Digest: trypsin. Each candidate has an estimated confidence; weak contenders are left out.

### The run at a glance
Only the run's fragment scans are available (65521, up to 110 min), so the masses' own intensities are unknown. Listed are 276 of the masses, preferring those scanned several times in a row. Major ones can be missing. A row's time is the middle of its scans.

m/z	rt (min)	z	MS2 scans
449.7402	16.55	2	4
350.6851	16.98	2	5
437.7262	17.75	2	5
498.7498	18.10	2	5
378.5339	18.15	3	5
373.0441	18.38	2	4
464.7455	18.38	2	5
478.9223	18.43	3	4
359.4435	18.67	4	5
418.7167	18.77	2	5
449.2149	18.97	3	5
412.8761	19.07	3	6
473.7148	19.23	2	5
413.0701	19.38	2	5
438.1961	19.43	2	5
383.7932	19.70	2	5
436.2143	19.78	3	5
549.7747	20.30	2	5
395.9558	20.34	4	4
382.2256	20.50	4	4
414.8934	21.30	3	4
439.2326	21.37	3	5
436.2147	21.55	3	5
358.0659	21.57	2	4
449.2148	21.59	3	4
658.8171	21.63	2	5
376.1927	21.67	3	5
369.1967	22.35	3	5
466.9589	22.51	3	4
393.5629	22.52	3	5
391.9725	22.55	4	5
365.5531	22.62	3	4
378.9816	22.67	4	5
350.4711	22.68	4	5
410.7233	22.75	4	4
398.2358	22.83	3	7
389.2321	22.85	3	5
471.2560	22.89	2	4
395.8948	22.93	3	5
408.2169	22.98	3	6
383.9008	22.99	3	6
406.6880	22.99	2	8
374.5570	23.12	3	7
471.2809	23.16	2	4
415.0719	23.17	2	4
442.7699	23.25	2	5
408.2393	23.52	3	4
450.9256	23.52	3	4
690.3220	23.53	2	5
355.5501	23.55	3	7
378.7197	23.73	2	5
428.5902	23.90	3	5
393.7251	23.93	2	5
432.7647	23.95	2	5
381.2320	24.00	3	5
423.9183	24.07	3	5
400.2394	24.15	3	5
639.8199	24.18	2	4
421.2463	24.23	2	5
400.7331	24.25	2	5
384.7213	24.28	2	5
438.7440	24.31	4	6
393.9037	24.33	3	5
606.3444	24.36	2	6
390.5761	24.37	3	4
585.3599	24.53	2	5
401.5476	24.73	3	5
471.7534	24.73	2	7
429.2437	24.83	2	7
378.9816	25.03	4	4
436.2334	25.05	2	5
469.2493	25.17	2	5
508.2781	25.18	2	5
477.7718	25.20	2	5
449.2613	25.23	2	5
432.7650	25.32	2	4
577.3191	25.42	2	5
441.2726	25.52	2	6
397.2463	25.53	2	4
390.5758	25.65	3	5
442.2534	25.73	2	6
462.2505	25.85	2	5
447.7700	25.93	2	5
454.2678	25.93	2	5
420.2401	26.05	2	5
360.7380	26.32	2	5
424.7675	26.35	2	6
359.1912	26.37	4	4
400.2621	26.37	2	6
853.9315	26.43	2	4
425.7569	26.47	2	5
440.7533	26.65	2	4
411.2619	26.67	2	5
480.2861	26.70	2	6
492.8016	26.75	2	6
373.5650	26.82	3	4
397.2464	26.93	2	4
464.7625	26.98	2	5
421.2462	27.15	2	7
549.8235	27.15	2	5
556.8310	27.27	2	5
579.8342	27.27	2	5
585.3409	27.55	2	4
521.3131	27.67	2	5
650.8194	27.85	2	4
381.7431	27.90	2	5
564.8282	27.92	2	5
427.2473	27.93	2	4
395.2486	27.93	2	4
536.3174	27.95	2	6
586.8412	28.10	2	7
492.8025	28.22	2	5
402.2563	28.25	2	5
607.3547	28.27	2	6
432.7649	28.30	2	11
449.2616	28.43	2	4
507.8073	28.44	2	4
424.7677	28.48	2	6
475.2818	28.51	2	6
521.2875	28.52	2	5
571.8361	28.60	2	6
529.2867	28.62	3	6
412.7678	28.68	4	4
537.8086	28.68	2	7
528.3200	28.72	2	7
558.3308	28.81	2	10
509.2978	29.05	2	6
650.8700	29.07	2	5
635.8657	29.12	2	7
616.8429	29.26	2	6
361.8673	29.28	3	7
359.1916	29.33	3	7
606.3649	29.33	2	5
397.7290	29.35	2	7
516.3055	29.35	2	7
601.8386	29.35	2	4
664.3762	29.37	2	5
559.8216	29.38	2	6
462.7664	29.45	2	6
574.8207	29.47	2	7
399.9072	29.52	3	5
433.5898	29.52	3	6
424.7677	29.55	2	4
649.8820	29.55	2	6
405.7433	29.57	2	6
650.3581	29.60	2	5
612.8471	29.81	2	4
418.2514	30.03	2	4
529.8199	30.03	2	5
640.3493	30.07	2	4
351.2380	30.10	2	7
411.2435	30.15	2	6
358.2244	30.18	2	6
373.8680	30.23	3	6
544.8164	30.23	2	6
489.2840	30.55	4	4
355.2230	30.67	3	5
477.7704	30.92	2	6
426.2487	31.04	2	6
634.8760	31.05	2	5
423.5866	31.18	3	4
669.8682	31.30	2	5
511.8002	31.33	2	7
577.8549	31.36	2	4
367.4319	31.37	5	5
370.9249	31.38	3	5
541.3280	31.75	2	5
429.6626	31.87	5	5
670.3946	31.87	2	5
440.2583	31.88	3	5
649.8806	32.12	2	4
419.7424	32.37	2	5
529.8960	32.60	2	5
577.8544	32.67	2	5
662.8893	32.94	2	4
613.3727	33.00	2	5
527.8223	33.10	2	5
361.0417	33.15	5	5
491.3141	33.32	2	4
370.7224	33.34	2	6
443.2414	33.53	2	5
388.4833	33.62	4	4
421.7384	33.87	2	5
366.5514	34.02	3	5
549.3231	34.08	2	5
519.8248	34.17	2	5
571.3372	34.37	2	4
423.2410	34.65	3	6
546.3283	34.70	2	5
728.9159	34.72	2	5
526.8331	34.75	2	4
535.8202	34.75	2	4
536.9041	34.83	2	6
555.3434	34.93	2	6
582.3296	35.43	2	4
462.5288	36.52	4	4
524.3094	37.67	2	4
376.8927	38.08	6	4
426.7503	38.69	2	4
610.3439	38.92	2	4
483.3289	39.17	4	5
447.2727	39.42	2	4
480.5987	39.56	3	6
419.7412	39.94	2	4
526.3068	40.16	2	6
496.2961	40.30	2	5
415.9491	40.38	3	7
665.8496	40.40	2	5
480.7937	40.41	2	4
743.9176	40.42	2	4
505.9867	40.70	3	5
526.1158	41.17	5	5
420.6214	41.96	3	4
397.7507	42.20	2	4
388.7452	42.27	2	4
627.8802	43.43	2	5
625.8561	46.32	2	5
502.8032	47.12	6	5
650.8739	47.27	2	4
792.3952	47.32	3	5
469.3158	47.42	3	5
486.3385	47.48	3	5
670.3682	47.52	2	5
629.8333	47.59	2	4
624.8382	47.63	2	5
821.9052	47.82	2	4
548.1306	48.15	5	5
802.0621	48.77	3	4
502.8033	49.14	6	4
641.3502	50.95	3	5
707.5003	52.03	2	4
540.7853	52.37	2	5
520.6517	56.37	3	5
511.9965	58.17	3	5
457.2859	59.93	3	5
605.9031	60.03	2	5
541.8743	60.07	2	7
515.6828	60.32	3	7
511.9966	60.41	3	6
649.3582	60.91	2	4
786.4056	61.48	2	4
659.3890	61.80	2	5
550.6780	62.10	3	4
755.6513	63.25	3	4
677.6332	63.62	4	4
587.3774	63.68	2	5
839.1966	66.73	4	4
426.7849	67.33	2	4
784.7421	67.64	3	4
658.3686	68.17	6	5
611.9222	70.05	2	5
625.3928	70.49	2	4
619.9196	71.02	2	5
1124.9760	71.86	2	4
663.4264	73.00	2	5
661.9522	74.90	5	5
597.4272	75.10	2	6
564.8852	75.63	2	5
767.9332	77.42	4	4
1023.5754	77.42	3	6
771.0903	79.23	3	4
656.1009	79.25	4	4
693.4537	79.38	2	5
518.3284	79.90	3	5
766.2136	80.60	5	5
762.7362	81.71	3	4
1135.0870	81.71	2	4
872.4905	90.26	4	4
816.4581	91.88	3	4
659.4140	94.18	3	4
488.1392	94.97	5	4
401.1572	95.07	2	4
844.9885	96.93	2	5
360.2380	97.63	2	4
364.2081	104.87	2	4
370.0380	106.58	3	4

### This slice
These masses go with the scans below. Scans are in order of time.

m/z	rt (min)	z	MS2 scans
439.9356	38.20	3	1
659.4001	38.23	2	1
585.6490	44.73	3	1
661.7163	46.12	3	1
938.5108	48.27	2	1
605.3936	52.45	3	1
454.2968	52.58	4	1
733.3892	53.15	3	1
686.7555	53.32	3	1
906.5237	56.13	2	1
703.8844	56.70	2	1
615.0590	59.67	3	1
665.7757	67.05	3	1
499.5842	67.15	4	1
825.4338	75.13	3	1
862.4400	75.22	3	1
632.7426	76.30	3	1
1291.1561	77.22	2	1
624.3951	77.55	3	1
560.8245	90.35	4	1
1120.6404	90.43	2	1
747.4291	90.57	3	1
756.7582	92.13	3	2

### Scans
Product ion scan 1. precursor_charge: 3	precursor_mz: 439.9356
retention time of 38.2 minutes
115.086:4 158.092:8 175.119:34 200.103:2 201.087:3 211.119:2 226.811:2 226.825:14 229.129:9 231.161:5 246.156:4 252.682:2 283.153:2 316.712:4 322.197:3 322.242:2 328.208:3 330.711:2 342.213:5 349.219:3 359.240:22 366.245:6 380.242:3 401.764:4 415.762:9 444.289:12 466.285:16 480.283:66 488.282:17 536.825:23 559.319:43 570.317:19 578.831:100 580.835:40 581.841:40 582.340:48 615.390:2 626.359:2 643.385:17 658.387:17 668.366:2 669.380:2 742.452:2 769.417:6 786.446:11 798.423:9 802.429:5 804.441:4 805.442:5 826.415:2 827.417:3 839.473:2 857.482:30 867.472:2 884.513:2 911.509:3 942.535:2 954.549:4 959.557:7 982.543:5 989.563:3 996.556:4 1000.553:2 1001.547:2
Potential peptides:
1) (tmtpro)-RAQVAELAR, firm, 99%
Explained peaks:
158.092	y1-NH3
175.119	y1
200.103	int AQ
201.087	int AE
229.129	y2-NH3
231.161	b1 2+
246.156	y2
322.197	b3-NH3 2+
330.711	b3 2+
342.213	y3-NH3
359.240	y3
380.242	b4 2+
415.762	b5 2+
480.283	b6 2+
488.282	y4
536.825	b7 2+
559.319	y5
643.385	b3-NH3
658.387	y6
742.452	b4-NH3
769.417	y7-NH3
786.446	y7
839.473	y8-H2O
857.482	y8
942.535	b6-NH3
959.557	b6

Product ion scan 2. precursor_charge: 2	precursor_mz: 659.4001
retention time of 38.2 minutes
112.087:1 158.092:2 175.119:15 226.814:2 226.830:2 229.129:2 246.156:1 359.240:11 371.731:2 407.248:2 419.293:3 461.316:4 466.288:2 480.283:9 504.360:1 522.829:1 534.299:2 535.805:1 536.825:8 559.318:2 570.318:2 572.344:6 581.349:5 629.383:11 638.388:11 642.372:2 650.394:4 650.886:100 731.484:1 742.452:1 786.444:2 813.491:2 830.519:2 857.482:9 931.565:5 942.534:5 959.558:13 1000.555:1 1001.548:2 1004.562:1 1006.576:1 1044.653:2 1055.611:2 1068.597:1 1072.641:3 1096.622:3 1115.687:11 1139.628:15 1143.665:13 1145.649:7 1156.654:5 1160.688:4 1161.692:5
The same neutral mass as scan 1, in a different charge state and at about the same time. Shared peaks include that scan's b6 2+, b7 2+, y1, y2, y3, y5, y7 and y8.
Potential peptides:
1) (tmtpro)-RAQVAELAR, firm, 99%
Explained peaks:
112.087	immonium R-NH3
158.092	y1-NH3
175.119	y1
229.129	y2-NH3
246.156	y2
359.240	y3
371.731	b4-NH3 2+
407.248	b5-NH3 2+
461.316	b1
480.283	b6 2+
504.360	a2
536.825	b7 2+
559.318	y5
572.344	b8 2+
650.394	prec-H2O 2+
650.886	prec-NH3 2+
742.452	b4-NH3
786.444	y7
813.491	b5-NH3
830.519	b5
857.482	y8
931.565	a6
942.534	b6-NH3
959.558	b6
1044.653	a7
1055.611	b7-NH3
1072.641	b7

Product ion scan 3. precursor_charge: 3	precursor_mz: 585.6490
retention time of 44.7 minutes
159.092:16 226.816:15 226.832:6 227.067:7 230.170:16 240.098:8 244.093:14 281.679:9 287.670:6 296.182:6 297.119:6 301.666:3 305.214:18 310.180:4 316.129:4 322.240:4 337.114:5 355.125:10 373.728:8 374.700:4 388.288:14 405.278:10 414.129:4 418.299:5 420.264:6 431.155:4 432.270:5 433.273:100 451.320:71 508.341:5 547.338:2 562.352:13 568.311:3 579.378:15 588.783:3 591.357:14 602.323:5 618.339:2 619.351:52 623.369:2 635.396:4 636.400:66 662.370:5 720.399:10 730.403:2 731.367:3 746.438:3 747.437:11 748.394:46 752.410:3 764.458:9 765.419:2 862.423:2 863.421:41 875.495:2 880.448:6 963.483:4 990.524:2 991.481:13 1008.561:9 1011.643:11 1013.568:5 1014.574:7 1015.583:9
Potential peptides:
1) (tmtpro)-QWEDQQGQK(tmtpro), firm, 99%
Explained peaks:
159.092	immonium W
244.093	int DQ
281.679	y2-NH3 2+
305.214	whole tag
316.129	int WE
405.278	a1
431.155	int WED
433.273	b1
451.320	y1
562.352	y2-NH3
579.378	y2
591.357	a2
602.323	b2-NH3
619.351	b2
636.400	y3
720.399	a3
731.367	b3-NH3
747.437	y4-NH3
748.394	b3
764.458	y4
863.421	b4
875.495	y5-NH3
963.483	a5
990.524	y6-NH3
991.481	b5

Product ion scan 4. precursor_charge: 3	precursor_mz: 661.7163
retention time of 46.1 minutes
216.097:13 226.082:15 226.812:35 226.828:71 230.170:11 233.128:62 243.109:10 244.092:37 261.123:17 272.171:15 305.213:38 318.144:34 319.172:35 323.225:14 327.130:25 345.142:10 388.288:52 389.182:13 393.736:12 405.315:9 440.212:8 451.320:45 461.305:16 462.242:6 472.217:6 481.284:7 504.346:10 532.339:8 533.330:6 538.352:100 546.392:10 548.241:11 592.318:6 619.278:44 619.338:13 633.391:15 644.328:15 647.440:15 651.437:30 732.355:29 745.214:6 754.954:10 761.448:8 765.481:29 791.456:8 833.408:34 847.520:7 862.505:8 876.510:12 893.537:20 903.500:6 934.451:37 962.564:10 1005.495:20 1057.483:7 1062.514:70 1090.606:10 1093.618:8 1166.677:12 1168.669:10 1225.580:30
Potential peptides:
1) NETLK(tmtpro)AEQNLSK(tmtpro), firm, 99%
Explained peaks:
216.097	a2
226.082	b2-H2O
244.092	b2
305.213	whole tag
327.130	b3-H2O
345.142	b3
440.212	b4-H2O
451.320	y1
481.284	b6 2+
538.352	y2
633.391	int K(tmtpro)AE
647.440	int TLK(tmtpro)
651.437	y3
754.954	y8-NH3 2+
761.448	int K(tmtpro)AEQ
765.481	y4
876.510	y5-NH3
893.537	y5
1090.606	b7
1093.618	y7

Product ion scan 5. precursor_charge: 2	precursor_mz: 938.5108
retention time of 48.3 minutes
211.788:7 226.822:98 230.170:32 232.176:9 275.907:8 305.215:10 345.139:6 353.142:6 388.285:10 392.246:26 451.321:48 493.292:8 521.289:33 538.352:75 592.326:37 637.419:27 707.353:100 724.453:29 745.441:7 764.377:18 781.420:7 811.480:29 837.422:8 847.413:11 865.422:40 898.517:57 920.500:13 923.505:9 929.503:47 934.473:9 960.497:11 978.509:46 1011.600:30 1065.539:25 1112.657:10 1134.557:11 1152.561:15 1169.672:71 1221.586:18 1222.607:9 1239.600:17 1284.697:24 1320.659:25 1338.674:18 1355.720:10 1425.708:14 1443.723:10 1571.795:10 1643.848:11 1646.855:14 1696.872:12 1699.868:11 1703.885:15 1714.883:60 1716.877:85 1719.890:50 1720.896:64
Potential peptides:
1) (tmtpro)-SEADGTLSSSVSK(tmtpro), firm, 99%
Explained peaks:
305.215	whole tag
345.139	int ADGT
392.246	b1
451.321	y1
493.292	a2
521.289	b2
538.352	y2
592.326	b3
637.419	y3
707.353	b4
724.453	y4
764.377	b5
811.480	y5
837.422	a6
847.413	b6-H2O
865.422	b6
898.517	y6
929.503	prec-H2O 2+
960.497	b7-H2O
978.509	b7
1011.600	y7
1065.539	b8
1112.657	y8
1134.557	b9-H2O
1152.561	b9
1169.672	y9
1221.586	b10-H2O
1239.600	b10
1284.697	y10
1320.659	b11-H2O
1338.674	b11
1355.720	y11
1425.708	b12

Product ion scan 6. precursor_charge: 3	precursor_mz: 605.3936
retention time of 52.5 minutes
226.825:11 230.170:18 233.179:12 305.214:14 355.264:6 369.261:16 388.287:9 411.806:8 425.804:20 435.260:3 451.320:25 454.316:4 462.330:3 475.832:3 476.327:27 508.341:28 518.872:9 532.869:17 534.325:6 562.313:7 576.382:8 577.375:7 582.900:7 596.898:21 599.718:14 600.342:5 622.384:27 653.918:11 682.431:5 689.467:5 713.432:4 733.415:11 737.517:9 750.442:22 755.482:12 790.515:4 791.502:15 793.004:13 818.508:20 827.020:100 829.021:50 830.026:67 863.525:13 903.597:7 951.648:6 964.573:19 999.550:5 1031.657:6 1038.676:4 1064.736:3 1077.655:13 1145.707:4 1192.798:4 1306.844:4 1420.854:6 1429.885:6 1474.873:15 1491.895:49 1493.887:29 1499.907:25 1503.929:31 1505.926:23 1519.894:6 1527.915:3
Potential peptides:
1) (tmtpro)-K(tmtpro)ITLQNGK(tmtpro), firm, 99%
Explained peaks:
305.214	whole tag
369.261	b1 2+
425.804	b2 2+
451.320	y1
476.327	b3 2+
508.341	y2
532.869	b4 2+
596.898	b5 2+
599.718	prec-NH3 3+
622.384	y3
653.918	b6 2+
682.431	b7 2+
733.415	y4-NH3
737.517	b1
750.442	y4
863.525	y5
951.648	b3
964.573	y6
1064.736	b4
1077.655	y7
1192.798	b5
1306.844	b6

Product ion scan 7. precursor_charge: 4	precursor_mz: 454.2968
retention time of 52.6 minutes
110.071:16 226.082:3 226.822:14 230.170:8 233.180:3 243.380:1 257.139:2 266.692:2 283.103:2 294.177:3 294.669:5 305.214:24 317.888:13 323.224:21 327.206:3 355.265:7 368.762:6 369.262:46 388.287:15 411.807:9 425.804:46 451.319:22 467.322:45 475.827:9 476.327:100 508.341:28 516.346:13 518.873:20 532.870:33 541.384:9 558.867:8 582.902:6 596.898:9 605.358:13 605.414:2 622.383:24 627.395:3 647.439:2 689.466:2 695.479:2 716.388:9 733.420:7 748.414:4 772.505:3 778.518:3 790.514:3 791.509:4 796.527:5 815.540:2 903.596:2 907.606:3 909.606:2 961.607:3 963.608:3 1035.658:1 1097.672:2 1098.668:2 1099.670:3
Same neutral mass as scan 6, in a different charge state and at about the same time. Recurring here: scan 6's b1 2+, b2 2+, b3 2+, b4 2+, b5 2+, y1, y2 and y3.
Potential peptides:
1) (tmtpro)-K(tmtpro)ITLQNGK(tmtpro), firm, 99%
Explained peaks:
305.214	whole tag
369.262	b1 2+
425.804	b2 2+
451.319	y1
467.322	b3-H2O 2+
476.327	b3 2+
508.341	y2
532.870	b4 2+
596.898	b5 2+
605.358	y3-NH3
622.383	y3
733.420	y4-NH3

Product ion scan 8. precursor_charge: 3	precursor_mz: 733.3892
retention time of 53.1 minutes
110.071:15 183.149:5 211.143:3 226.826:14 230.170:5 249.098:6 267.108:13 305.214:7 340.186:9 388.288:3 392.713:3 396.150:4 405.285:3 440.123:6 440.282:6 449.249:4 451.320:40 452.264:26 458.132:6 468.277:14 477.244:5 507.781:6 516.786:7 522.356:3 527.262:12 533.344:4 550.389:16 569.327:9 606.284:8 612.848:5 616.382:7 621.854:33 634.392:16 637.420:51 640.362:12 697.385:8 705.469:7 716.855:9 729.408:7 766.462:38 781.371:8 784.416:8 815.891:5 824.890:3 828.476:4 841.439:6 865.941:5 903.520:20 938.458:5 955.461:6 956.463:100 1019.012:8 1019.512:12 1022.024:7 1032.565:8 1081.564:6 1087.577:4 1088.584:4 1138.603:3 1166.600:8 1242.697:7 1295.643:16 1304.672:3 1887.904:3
Potential peptides:
1) (tmtpro)-YTAGSGDPLEHESVK(tmtpro), firm, 99%
Explained peaks:
110.071	immonium H
183.149	int PL-CO
211.143	int PL
249.098	int EH-H2O
267.108	int EH
305.214	whole tag
340.186	int PLE
396.150	int EHE
440.282	a1
451.320	y1
452.264	y5 2+
468.277	b1
477.244	int PLEH
507.781	y6-H2O 2+
516.786	y6 2+
550.389	y2
569.327	b2
606.284	int PLEHE
612.848	y8-H2O 2+
621.854	y8 2+
637.420	y3
640.362	b3
697.385	b4
716.855	b11 2+
766.462	y4
781.371	b12 2+
784.416	b5
815.891	b13-H2O 2+
824.890	b13 2+
841.439	b6
865.941	y14 2+
903.520	y5
938.458	b7-H2O
956.463	b7
1032.565	y6
1138.603	a9
1166.600	b9
1242.697	y8
1295.643	b10

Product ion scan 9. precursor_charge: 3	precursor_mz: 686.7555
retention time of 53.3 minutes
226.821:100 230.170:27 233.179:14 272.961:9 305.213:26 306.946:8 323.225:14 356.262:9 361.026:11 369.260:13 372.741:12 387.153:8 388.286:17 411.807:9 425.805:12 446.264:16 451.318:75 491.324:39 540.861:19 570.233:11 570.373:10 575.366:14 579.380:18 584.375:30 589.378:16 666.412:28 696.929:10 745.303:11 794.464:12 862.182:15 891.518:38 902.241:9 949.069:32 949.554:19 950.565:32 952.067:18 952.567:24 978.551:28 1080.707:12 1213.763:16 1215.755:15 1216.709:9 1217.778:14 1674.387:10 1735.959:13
Potential peptides:
1) (tmtpro)-K(tmtpro)IMVSPQSQK(tmtpro), firm, 99%
Explained peaks:
305.213	whole tag
369.260	b1 2+
425.805	b2 2+
446.264	y5 2+
451.318	y1
491.324	b3 2+
540.861	b4 2+
575.366	b5-H2O 2+
579.380	y2
584.375	b5 2+
666.412	y3
696.929	b7 2+
794.464	y4
891.518	y5
978.551	y6
1080.707	b4

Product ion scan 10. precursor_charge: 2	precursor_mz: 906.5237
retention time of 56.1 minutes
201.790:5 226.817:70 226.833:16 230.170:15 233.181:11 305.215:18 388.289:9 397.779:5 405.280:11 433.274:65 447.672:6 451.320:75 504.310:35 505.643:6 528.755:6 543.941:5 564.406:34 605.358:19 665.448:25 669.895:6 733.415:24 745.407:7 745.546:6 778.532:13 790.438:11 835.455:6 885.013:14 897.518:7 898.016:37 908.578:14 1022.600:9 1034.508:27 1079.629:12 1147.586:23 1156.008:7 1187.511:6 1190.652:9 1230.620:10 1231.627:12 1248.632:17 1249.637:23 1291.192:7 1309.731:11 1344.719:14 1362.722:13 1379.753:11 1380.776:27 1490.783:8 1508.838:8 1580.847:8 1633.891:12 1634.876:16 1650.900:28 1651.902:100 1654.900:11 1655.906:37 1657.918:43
Potential peptides:
1) (tmtpro)-QATQGDELTIK(tmtpro), firm, 99%
Explained peaks:
305.215	whole tag
405.280	a1
433.274	b1
451.320	y1
504.310	b2
564.406	y2
605.358	b3
665.448	y3
733.415	b4
778.532	y4
790.438	b5
897.518	prec-H2O 2+
898.016	prec-NH3 2+
1022.600	y6
1034.508	b7
1079.629	y7
1147.586	b8
1190.652	y8-NH3
1230.620	b9-H2O
1231.627	b9-NH3
1248.632	b9
1249.637	b9 13C
1344.719	b10-NH3
1362.722	y10-NH3
1379.753	y10

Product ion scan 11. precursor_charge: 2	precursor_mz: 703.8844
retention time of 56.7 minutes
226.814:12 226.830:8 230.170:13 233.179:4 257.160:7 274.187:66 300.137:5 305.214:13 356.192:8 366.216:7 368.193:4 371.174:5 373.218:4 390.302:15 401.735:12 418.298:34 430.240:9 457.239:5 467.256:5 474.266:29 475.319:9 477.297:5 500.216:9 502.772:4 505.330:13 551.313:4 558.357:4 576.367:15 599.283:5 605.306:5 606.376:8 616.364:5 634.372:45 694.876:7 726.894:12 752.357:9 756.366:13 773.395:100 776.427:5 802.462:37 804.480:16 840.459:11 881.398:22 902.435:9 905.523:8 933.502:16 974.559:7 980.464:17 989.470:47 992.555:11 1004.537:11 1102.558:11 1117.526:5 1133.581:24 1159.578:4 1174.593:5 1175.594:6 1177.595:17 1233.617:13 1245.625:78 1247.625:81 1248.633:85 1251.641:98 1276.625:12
Potential peptides:
1) (tmtpro)-LSEPAMAEVR, firm, 99%
Explained peaks:
257.160	y2-NH3
274.187	y2
300.137	int PAM
305.214	whole tag
371.174	int PAMA
390.302	a1
418.298	b1
457.239	y4-NH3
474.266	y4
500.216	int PAMAE
505.330	b2
599.283	int PAMAEV
605.306	y5
606.376	a3
616.364	b3-H2O
634.372	b3
694.876	prec-H2O 2+
756.366	y7-NH3
773.395	y7
802.462	b5
902.435	y8
933.502	b6
989.470	y9
1004.537	b7
1133.581	b8

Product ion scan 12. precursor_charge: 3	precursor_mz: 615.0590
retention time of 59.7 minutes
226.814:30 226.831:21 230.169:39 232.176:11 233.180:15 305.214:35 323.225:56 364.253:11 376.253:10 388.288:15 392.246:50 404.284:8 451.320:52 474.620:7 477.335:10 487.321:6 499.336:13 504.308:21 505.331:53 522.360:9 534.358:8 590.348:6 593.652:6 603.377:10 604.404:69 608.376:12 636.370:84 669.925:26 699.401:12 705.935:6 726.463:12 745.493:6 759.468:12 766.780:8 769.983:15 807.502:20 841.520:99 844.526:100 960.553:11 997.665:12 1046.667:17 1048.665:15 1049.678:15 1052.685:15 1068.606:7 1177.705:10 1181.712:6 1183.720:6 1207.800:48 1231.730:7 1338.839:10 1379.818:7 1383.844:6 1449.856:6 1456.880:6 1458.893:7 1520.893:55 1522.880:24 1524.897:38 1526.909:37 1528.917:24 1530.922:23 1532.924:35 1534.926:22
Potential peptides:
1) (tmtpro)-SIMPINK(tmtpro)K(tmtpro), tentative, 60%
2) (tmtpro)-SIMPLNK(tmtpro)K(tmtpro), speculative, 35%
Leucine and isoleucine cannot be told apart here.
Explained peaks under the best match:
305.214	whole tag
364.253	a1
392.246	b1
451.320	y1
477.335	a2
487.321	b2-H2O
499.336	y3 2+
505.331	b2
604.404	y5 2+
608.376	a3
636.370	b3
669.925	y6 2+
726.463	y7 2+
960.553	b6
997.665	y3
1207.800	y5
1338.839	y6

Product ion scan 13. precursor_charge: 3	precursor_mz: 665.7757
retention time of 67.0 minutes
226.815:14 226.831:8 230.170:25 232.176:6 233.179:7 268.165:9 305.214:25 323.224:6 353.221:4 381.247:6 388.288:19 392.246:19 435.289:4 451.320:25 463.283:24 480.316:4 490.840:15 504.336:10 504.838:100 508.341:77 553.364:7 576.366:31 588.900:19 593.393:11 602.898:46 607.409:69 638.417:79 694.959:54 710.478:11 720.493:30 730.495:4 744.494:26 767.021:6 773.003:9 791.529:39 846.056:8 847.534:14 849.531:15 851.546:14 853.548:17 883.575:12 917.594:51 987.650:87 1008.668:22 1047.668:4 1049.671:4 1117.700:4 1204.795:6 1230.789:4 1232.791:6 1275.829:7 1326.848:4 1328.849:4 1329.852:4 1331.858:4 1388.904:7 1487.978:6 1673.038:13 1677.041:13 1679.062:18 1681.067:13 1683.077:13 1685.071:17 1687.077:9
Potential peptides:
1) (tmtpro)-SALK(tmtpro)PVAIVGK(tmtpro), firm, 99%
Explained peaks:
268.165	int PVA
305.214	whole tag
381.247	int PVAI
392.246	b1
435.289	a2
451.320	y1
463.283	b2
480.316	int PVAIV
504.838	b4 2+
508.341	y2
553.364	b5 2+
576.366	b3
602.898	b6 2+
607.409	y3
638.417	b7 2+
694.959	b8 2+
710.478	y8 2+
720.493	y4
744.494	b9 2+
767.021	y9 2+
773.003	b10 2+
791.529	y5
987.650	y7
1008.668	b4
1204.795	b6
1275.829	b7
1388.904	b8
1487.978	b9

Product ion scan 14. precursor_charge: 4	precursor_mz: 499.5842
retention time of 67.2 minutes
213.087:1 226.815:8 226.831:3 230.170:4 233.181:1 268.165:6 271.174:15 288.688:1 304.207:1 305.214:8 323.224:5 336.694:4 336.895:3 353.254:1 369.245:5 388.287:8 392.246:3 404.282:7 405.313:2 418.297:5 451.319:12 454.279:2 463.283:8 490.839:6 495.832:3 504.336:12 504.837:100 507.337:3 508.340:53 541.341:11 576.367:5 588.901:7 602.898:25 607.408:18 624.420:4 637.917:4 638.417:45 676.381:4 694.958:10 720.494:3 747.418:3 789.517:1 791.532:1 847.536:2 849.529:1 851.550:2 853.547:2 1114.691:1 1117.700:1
Same neutral mass as scan 13, in a different charge state and at about the same time. Recurring here: that scan's b6 2+, b7 2+, b8 2+, y1, y2, y3, y4 and y5.
Potential peptides:
1) (tmtpro)-SALK(tmtpro)PVAIVGK(tmtpro), firm, 99%
Explained peaks:
268.165	int PVA
304.207	y3 2+
305.214	whole tag
392.246	b1
451.319	y1
463.283	b2
495.832	b4-H2O 2+
504.837	b4 2+
508.340	y2
576.367	b3
602.898	b6 2+
607.408	y3
638.417	b7 2+
694.958	b8 2+
720.494	y4
791.532	y5

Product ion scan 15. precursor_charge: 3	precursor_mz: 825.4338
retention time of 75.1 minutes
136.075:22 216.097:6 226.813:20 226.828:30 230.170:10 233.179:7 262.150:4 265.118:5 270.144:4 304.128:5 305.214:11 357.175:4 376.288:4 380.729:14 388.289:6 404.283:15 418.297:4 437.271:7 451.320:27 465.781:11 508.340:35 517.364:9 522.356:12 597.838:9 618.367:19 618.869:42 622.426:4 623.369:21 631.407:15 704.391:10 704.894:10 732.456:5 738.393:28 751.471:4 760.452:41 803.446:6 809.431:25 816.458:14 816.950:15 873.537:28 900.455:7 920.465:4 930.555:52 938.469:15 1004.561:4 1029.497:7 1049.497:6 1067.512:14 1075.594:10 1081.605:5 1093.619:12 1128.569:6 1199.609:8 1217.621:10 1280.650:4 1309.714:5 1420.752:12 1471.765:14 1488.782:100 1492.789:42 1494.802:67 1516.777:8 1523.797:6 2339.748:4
Potential peptides:
1) (tmtpro)-VLNELGYTNVEEADDGK(tmtpro), firm, 99%
Explained peaks:
136.075	immonium Y
305.214	whole tag
357.175	int LNE
376.288	a1
404.283	b1
451.320	y1
508.340	y2
517.364	b2
623.369	y3
631.407	b3
732.456	a4
738.393	y4
760.452	b4
809.431	y5
873.537	b5
920.465	y6-H2O
930.555	b6
938.469	y6
1049.497	y7-H2O
1067.512	y7
1075.594	b7-H2O
1093.619	b7

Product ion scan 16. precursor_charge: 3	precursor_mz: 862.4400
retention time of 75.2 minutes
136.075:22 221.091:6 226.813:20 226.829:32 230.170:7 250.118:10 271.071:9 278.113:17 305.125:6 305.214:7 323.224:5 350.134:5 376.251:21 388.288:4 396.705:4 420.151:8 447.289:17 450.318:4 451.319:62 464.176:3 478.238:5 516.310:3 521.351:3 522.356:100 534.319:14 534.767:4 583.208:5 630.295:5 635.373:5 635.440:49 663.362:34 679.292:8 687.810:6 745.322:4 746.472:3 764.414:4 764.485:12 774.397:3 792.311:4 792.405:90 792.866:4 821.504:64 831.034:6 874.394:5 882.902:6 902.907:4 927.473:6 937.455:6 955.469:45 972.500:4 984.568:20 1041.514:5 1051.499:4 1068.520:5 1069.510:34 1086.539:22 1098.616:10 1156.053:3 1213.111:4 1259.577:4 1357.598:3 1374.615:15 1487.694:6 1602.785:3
Potential peptides:
1) (tmtpro)-AASEEYNW(kyn)DLNYGEIAK(tmtpro), good, 90%
Explained peaks:
136.075	immonium Y
221.091	int YG
250.118	int YN-CO
278.113	int YN
305.125	int NW(kyn)
305.214	whole tag
350.134	int YGE
376.251	b1
420.151	int NW(kyn)D
447.289	b2
451.319	y1
464.176	int NYGE
516.310	b3-H2O
522.356	y2
534.319	b3
635.440	y3
663.362	b4
746.472	y4-H2O
764.414	a5
764.485	y4
774.397	b5-H2O
792.405	b5
821.504	y5
927.473	a6
937.455	b6-H2O
955.469	b6
984.568	y6
1041.514	a7
1051.499	b7-H2O
1069.510	b7
1098.616	y7
1259.577	b8
1374.615	b9
1487.694	b10

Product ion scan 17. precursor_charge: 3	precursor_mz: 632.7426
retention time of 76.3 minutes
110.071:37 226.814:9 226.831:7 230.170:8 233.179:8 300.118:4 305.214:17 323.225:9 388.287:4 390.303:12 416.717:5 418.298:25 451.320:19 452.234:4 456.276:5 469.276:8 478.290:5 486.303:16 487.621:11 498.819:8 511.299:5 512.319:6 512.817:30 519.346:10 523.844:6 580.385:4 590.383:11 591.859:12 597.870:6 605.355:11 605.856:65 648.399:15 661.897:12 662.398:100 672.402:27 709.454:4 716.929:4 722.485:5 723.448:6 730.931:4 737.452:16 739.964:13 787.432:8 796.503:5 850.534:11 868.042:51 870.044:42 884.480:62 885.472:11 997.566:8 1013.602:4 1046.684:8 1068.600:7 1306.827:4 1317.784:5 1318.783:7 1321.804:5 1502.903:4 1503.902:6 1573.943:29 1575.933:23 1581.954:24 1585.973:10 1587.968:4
Potential peptides:
1) (tmtpro)-ITAFIYK(tmtpro)K(tmtpro), firm, 99%
Explained peaks:
305.214	whole tag
390.303	a1
418.298	b1
451.320	y1
519.346	b2
523.844	y3 2+
580.385	y4 2+
590.383	b3
709.454	a4
723.448	b7 2+
737.452	b4
739.964	y7 2+
850.534	b5
1013.602	b6
1046.684	y3
1306.827	y5

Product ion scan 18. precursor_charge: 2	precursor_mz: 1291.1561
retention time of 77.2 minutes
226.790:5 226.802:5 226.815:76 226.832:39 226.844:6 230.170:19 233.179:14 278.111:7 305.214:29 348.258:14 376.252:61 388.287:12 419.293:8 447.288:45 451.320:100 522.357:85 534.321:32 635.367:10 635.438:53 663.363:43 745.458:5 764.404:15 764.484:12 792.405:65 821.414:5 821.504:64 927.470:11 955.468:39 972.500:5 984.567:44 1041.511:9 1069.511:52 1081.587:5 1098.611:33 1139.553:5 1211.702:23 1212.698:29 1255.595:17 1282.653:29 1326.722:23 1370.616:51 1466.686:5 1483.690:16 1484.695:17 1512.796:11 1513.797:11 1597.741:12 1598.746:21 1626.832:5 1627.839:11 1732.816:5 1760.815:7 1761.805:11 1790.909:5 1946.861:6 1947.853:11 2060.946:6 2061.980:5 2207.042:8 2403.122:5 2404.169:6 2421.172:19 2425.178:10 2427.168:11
Relative to scan 16, this peptide measures about 4.00 Da lighter. Shared peaks include that scan's b7, y1, y2, y3, y4, y5, y6 and y7. Moved by the same mass: scan 16's b8 to 1255.595, b9 to 1370.616, b10 to 1483.690.
Potential peptides:
1) (tmtpro)-AASEEYNWDLNYGEIAK(tmtpro), firm, 99%
Explained peaks:
278.111	int YN
305.214	whole tag
348.258	a1
376.252	b1
419.293	a2
447.288	b2
451.320	y1
522.357	y2
534.321	b3
635.367	a4
635.438	y3
663.363	b4
764.484	y4
792.405	b5
821.504	y5
927.470	a6
955.468	b6
984.567	y6
1041.511	a7
1069.511	b7
1081.587	y7-NH3
1098.611	y7
1211.702	y8
1212.698	y8 13C
1255.595	b8
1282.653	prec-NH3 2+
1326.722	y9
1370.616	b9
1466.686	b10-NH3
1483.690	b10
1484.695	b10 13C
1512.796	y10
1513.797	y10 13C
1597.741	b11
1598.746	b11 13C
1626.832	y11
1732.816	a12
1760.815	b12
1761.805	b12 13C
1946.861	b14
1947.853	b14 13C

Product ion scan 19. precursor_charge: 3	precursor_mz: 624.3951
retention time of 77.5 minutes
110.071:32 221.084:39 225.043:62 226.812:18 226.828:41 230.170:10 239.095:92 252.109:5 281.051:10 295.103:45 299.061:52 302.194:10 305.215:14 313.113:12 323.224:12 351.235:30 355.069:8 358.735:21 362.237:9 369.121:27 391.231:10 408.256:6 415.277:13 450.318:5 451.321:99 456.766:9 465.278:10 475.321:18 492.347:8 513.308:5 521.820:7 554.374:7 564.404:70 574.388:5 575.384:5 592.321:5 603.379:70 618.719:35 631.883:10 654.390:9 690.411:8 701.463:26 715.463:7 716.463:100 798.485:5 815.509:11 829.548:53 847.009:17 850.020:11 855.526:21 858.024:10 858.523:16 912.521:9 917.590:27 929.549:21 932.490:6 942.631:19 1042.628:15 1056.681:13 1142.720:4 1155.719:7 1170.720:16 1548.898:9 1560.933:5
Potential peptides:
1) (tmtpro)-GLQLLINNHLK(tmtpro), firm, 99%
Explained peaks:
110.071	immonium H
252.109	int NH
305.215	whole tag
351.235	y3 2+
362.237	b1
408.256	y4 2+
451.321	y1
456.766	y5-NH3 2+
465.278	y5 2+
475.321	b2
513.308	y6-NH3 2+
521.820	y6 2+
564.404	y2
575.384	a3
603.379	b3
618.719	prec-NH3 3+
654.390	b9 2+
701.463	y3
716.463	b4
798.485	y4-NH3
815.509	y4
829.548	b5
912.521	y5-NH3
929.549	y5
942.631	b6
1042.628	y6
1056.681	b7
1142.720	a8
1155.719	y7
1170.720	b8

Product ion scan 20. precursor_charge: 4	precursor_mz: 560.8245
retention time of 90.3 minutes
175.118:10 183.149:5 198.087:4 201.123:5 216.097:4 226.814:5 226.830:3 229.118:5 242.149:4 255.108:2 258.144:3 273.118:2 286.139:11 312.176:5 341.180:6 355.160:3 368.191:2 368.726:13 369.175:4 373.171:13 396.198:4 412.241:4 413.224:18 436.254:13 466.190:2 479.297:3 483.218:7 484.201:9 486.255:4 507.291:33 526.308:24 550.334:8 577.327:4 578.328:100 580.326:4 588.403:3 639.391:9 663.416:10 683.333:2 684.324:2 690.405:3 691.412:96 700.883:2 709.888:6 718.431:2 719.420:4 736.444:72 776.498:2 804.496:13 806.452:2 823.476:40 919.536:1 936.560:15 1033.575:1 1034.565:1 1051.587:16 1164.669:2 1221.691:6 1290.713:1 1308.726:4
Potential peptides:
1) (tmtpro)-MAALIQSGLDLSPIITHR, firm, 99%
Explained peaks:
175.118	y1
198.087	int QS-H2O
201.123	int LS
216.097	int QS
229.118	int LD
242.149	int IQ
255.108	int QSG-H2O
258.144	int SGL
273.118	int QSG
286.139	int GLD
312.176	y2
368.726	y6 2+
373.171	int SGLD
396.198	y3-NH3
412.241	y7 2+
413.224	y3
436.254	b1
479.297	a2
507.291	b2
526.308	y4
550.334	a3
578.328	b3
639.391	y5
663.416	a4
691.412	b4
709.888	y13-H2O 2+
718.431	y6-H2O
719.420	y6-NH3
736.444	y6
776.498	a5
804.496	b5
806.452	y7-NH3
823.476	y7
919.536	y8-NH3
936.560	y8
1033.575	b17 2+
1034.565	y9-NH3
1051.587	y9
1164.669	y10
1221.691	y11
1290.713	y12-H2O
1308.726	y12

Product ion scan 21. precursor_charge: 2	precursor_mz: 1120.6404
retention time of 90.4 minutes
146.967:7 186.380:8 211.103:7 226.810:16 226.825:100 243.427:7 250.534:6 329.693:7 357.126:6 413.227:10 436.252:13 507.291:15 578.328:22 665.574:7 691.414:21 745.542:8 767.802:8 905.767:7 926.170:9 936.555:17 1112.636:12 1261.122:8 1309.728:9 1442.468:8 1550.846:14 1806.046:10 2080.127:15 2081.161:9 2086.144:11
Same neutral mass as scan 20, in a different charge state and at about the same time. Shared peaks include scan 20's b1, b2, b3, b4, y3 and y8.
Potential peptides:
1) (tmtpro)-MAALIQSGLDLSPIITHR, good, 90%
Explained peaks:
413.227	y3
436.252	b1
507.291	b2
578.328	b3
691.414	b4
936.555	y8

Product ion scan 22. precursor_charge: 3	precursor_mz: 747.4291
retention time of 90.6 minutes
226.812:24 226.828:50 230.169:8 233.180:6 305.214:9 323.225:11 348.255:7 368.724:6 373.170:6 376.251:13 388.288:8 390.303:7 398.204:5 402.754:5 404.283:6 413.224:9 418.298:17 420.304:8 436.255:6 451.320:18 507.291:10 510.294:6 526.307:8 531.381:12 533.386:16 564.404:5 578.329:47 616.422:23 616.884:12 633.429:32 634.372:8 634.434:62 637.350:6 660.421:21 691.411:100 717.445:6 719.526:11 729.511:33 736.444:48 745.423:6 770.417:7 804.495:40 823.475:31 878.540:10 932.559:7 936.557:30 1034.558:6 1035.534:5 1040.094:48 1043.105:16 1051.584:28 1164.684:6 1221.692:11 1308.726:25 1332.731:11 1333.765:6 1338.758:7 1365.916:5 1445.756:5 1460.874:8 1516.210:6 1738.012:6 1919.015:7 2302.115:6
Same neutral mass as scan 21, at another charge and at about the same time. Shared peaks include that scan's b1, b2, b3, b4, y3 and y8.
Potential peptides:
1) (tmtpro)-MAALIQSGLDLSPIITHR, firm, 99%
Explained peaks:
305.214	whole tag
368.724	y6 2+
373.170	int SGLD
413.224	y3
436.255	b1
507.291	b2
526.307	y4
578.329	b3
691.411	b4
736.444	y6
804.495	b5
823.475	y7
932.559	b6
936.557	y8
1034.558	y9-NH3
1051.584	y9
1164.684	y10
1221.692	y11
1308.726	y12

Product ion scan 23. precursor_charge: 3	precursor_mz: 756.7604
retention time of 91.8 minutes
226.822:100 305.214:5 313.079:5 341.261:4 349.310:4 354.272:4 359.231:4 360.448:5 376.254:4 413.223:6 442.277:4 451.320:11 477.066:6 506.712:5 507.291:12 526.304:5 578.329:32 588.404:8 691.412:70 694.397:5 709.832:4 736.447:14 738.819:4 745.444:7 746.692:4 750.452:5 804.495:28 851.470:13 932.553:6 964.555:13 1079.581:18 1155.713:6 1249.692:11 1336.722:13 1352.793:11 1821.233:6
Compared with scan 20, this peptide measures about 27.99 Da heavier. The peaks in common include that scan's b2, b3, b4, b5, y3, y4 and y6. Shifted by that mass: that scan's y7 to 851.470, y8 to 964.555, y9 to 1079.581, y11 to 1249.692, y12 to 1336.722.
Potential peptides:
1) (tmtpro)-MAALIQSGLDLS(fo)PIITHR, good, 90%
Explained peaks:
305.214	whole tag
413.223	y3
507.291	b2
526.304	y4
578.329	b3
691.412	b4
736.447	y6
804.495	b5
851.470	y7
932.553	b6
964.555	y8
1079.581	y9
1249.692	y11
1336.722	y12

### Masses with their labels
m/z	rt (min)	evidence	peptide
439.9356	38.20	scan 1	(tmtpro)-RAQVAELAR
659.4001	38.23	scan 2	(tmtpro)-RAQVAELAR
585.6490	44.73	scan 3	(tmtpro)-QWEDQQGQK(tmtpro)
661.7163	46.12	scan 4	NETLK(tmtpro)AEQNLSK(tmtpro)
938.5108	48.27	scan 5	(tmtpro)-SEADGTLSSSVSK(tmtpro)
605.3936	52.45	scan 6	(tmtpro)-K(tmtpro)ITLQNGK(tmtpro)
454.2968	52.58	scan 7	(tmtpro)-K(tmtpro)ITLQNGK(tmtpro)
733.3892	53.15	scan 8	(tmtpro)-YTAGSGDPLEHESVK(tmtpro)
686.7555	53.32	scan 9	(tmtpro)-K(tmtpro)IMVSPQSQK(tmtpro)
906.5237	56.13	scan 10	(tmtpro)-QATQGDELTIK(tmtpro)
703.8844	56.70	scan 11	(tmtpro)-LSEPAMAEVR
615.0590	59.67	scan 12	(tmtpro)-SIMPINK(tmtpro)K(tmtpro) (I or L uncertain)
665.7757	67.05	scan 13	(tmtpro)-SALK(tmtpro)PVAIVGK(tmtpro)
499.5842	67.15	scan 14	(tmtpro)-SALK(tmtpro)PVAIVGK(tmtpro)
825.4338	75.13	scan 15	(tmtpro)-VLNELGYTNVEEADDGK(tmtpro)
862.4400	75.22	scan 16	(tmtpro)-AASEEYNW(kyn)DLNYGEIAK(tmtpro)
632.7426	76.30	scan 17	(tmtpro)-ITAFIYK(tmtpro)K(tmtpro)
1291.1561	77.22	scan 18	(tmtpro)-AASEEYNWDLNYGEIAK(tmtpro)
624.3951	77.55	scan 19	(tmtpro)-GLQLLINNHLK(tmtpro)
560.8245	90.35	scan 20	(tmtpro)-MAALIQSGLDLSPIITHR
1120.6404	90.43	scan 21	(tmtpro)-MAALIQSGLDLSPIITHR
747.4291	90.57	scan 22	(tmtpro)-MAALIQSGLDLSPIITHR
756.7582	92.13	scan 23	(tmtpro)-MAALIQSGLDLS(fo)PIITHR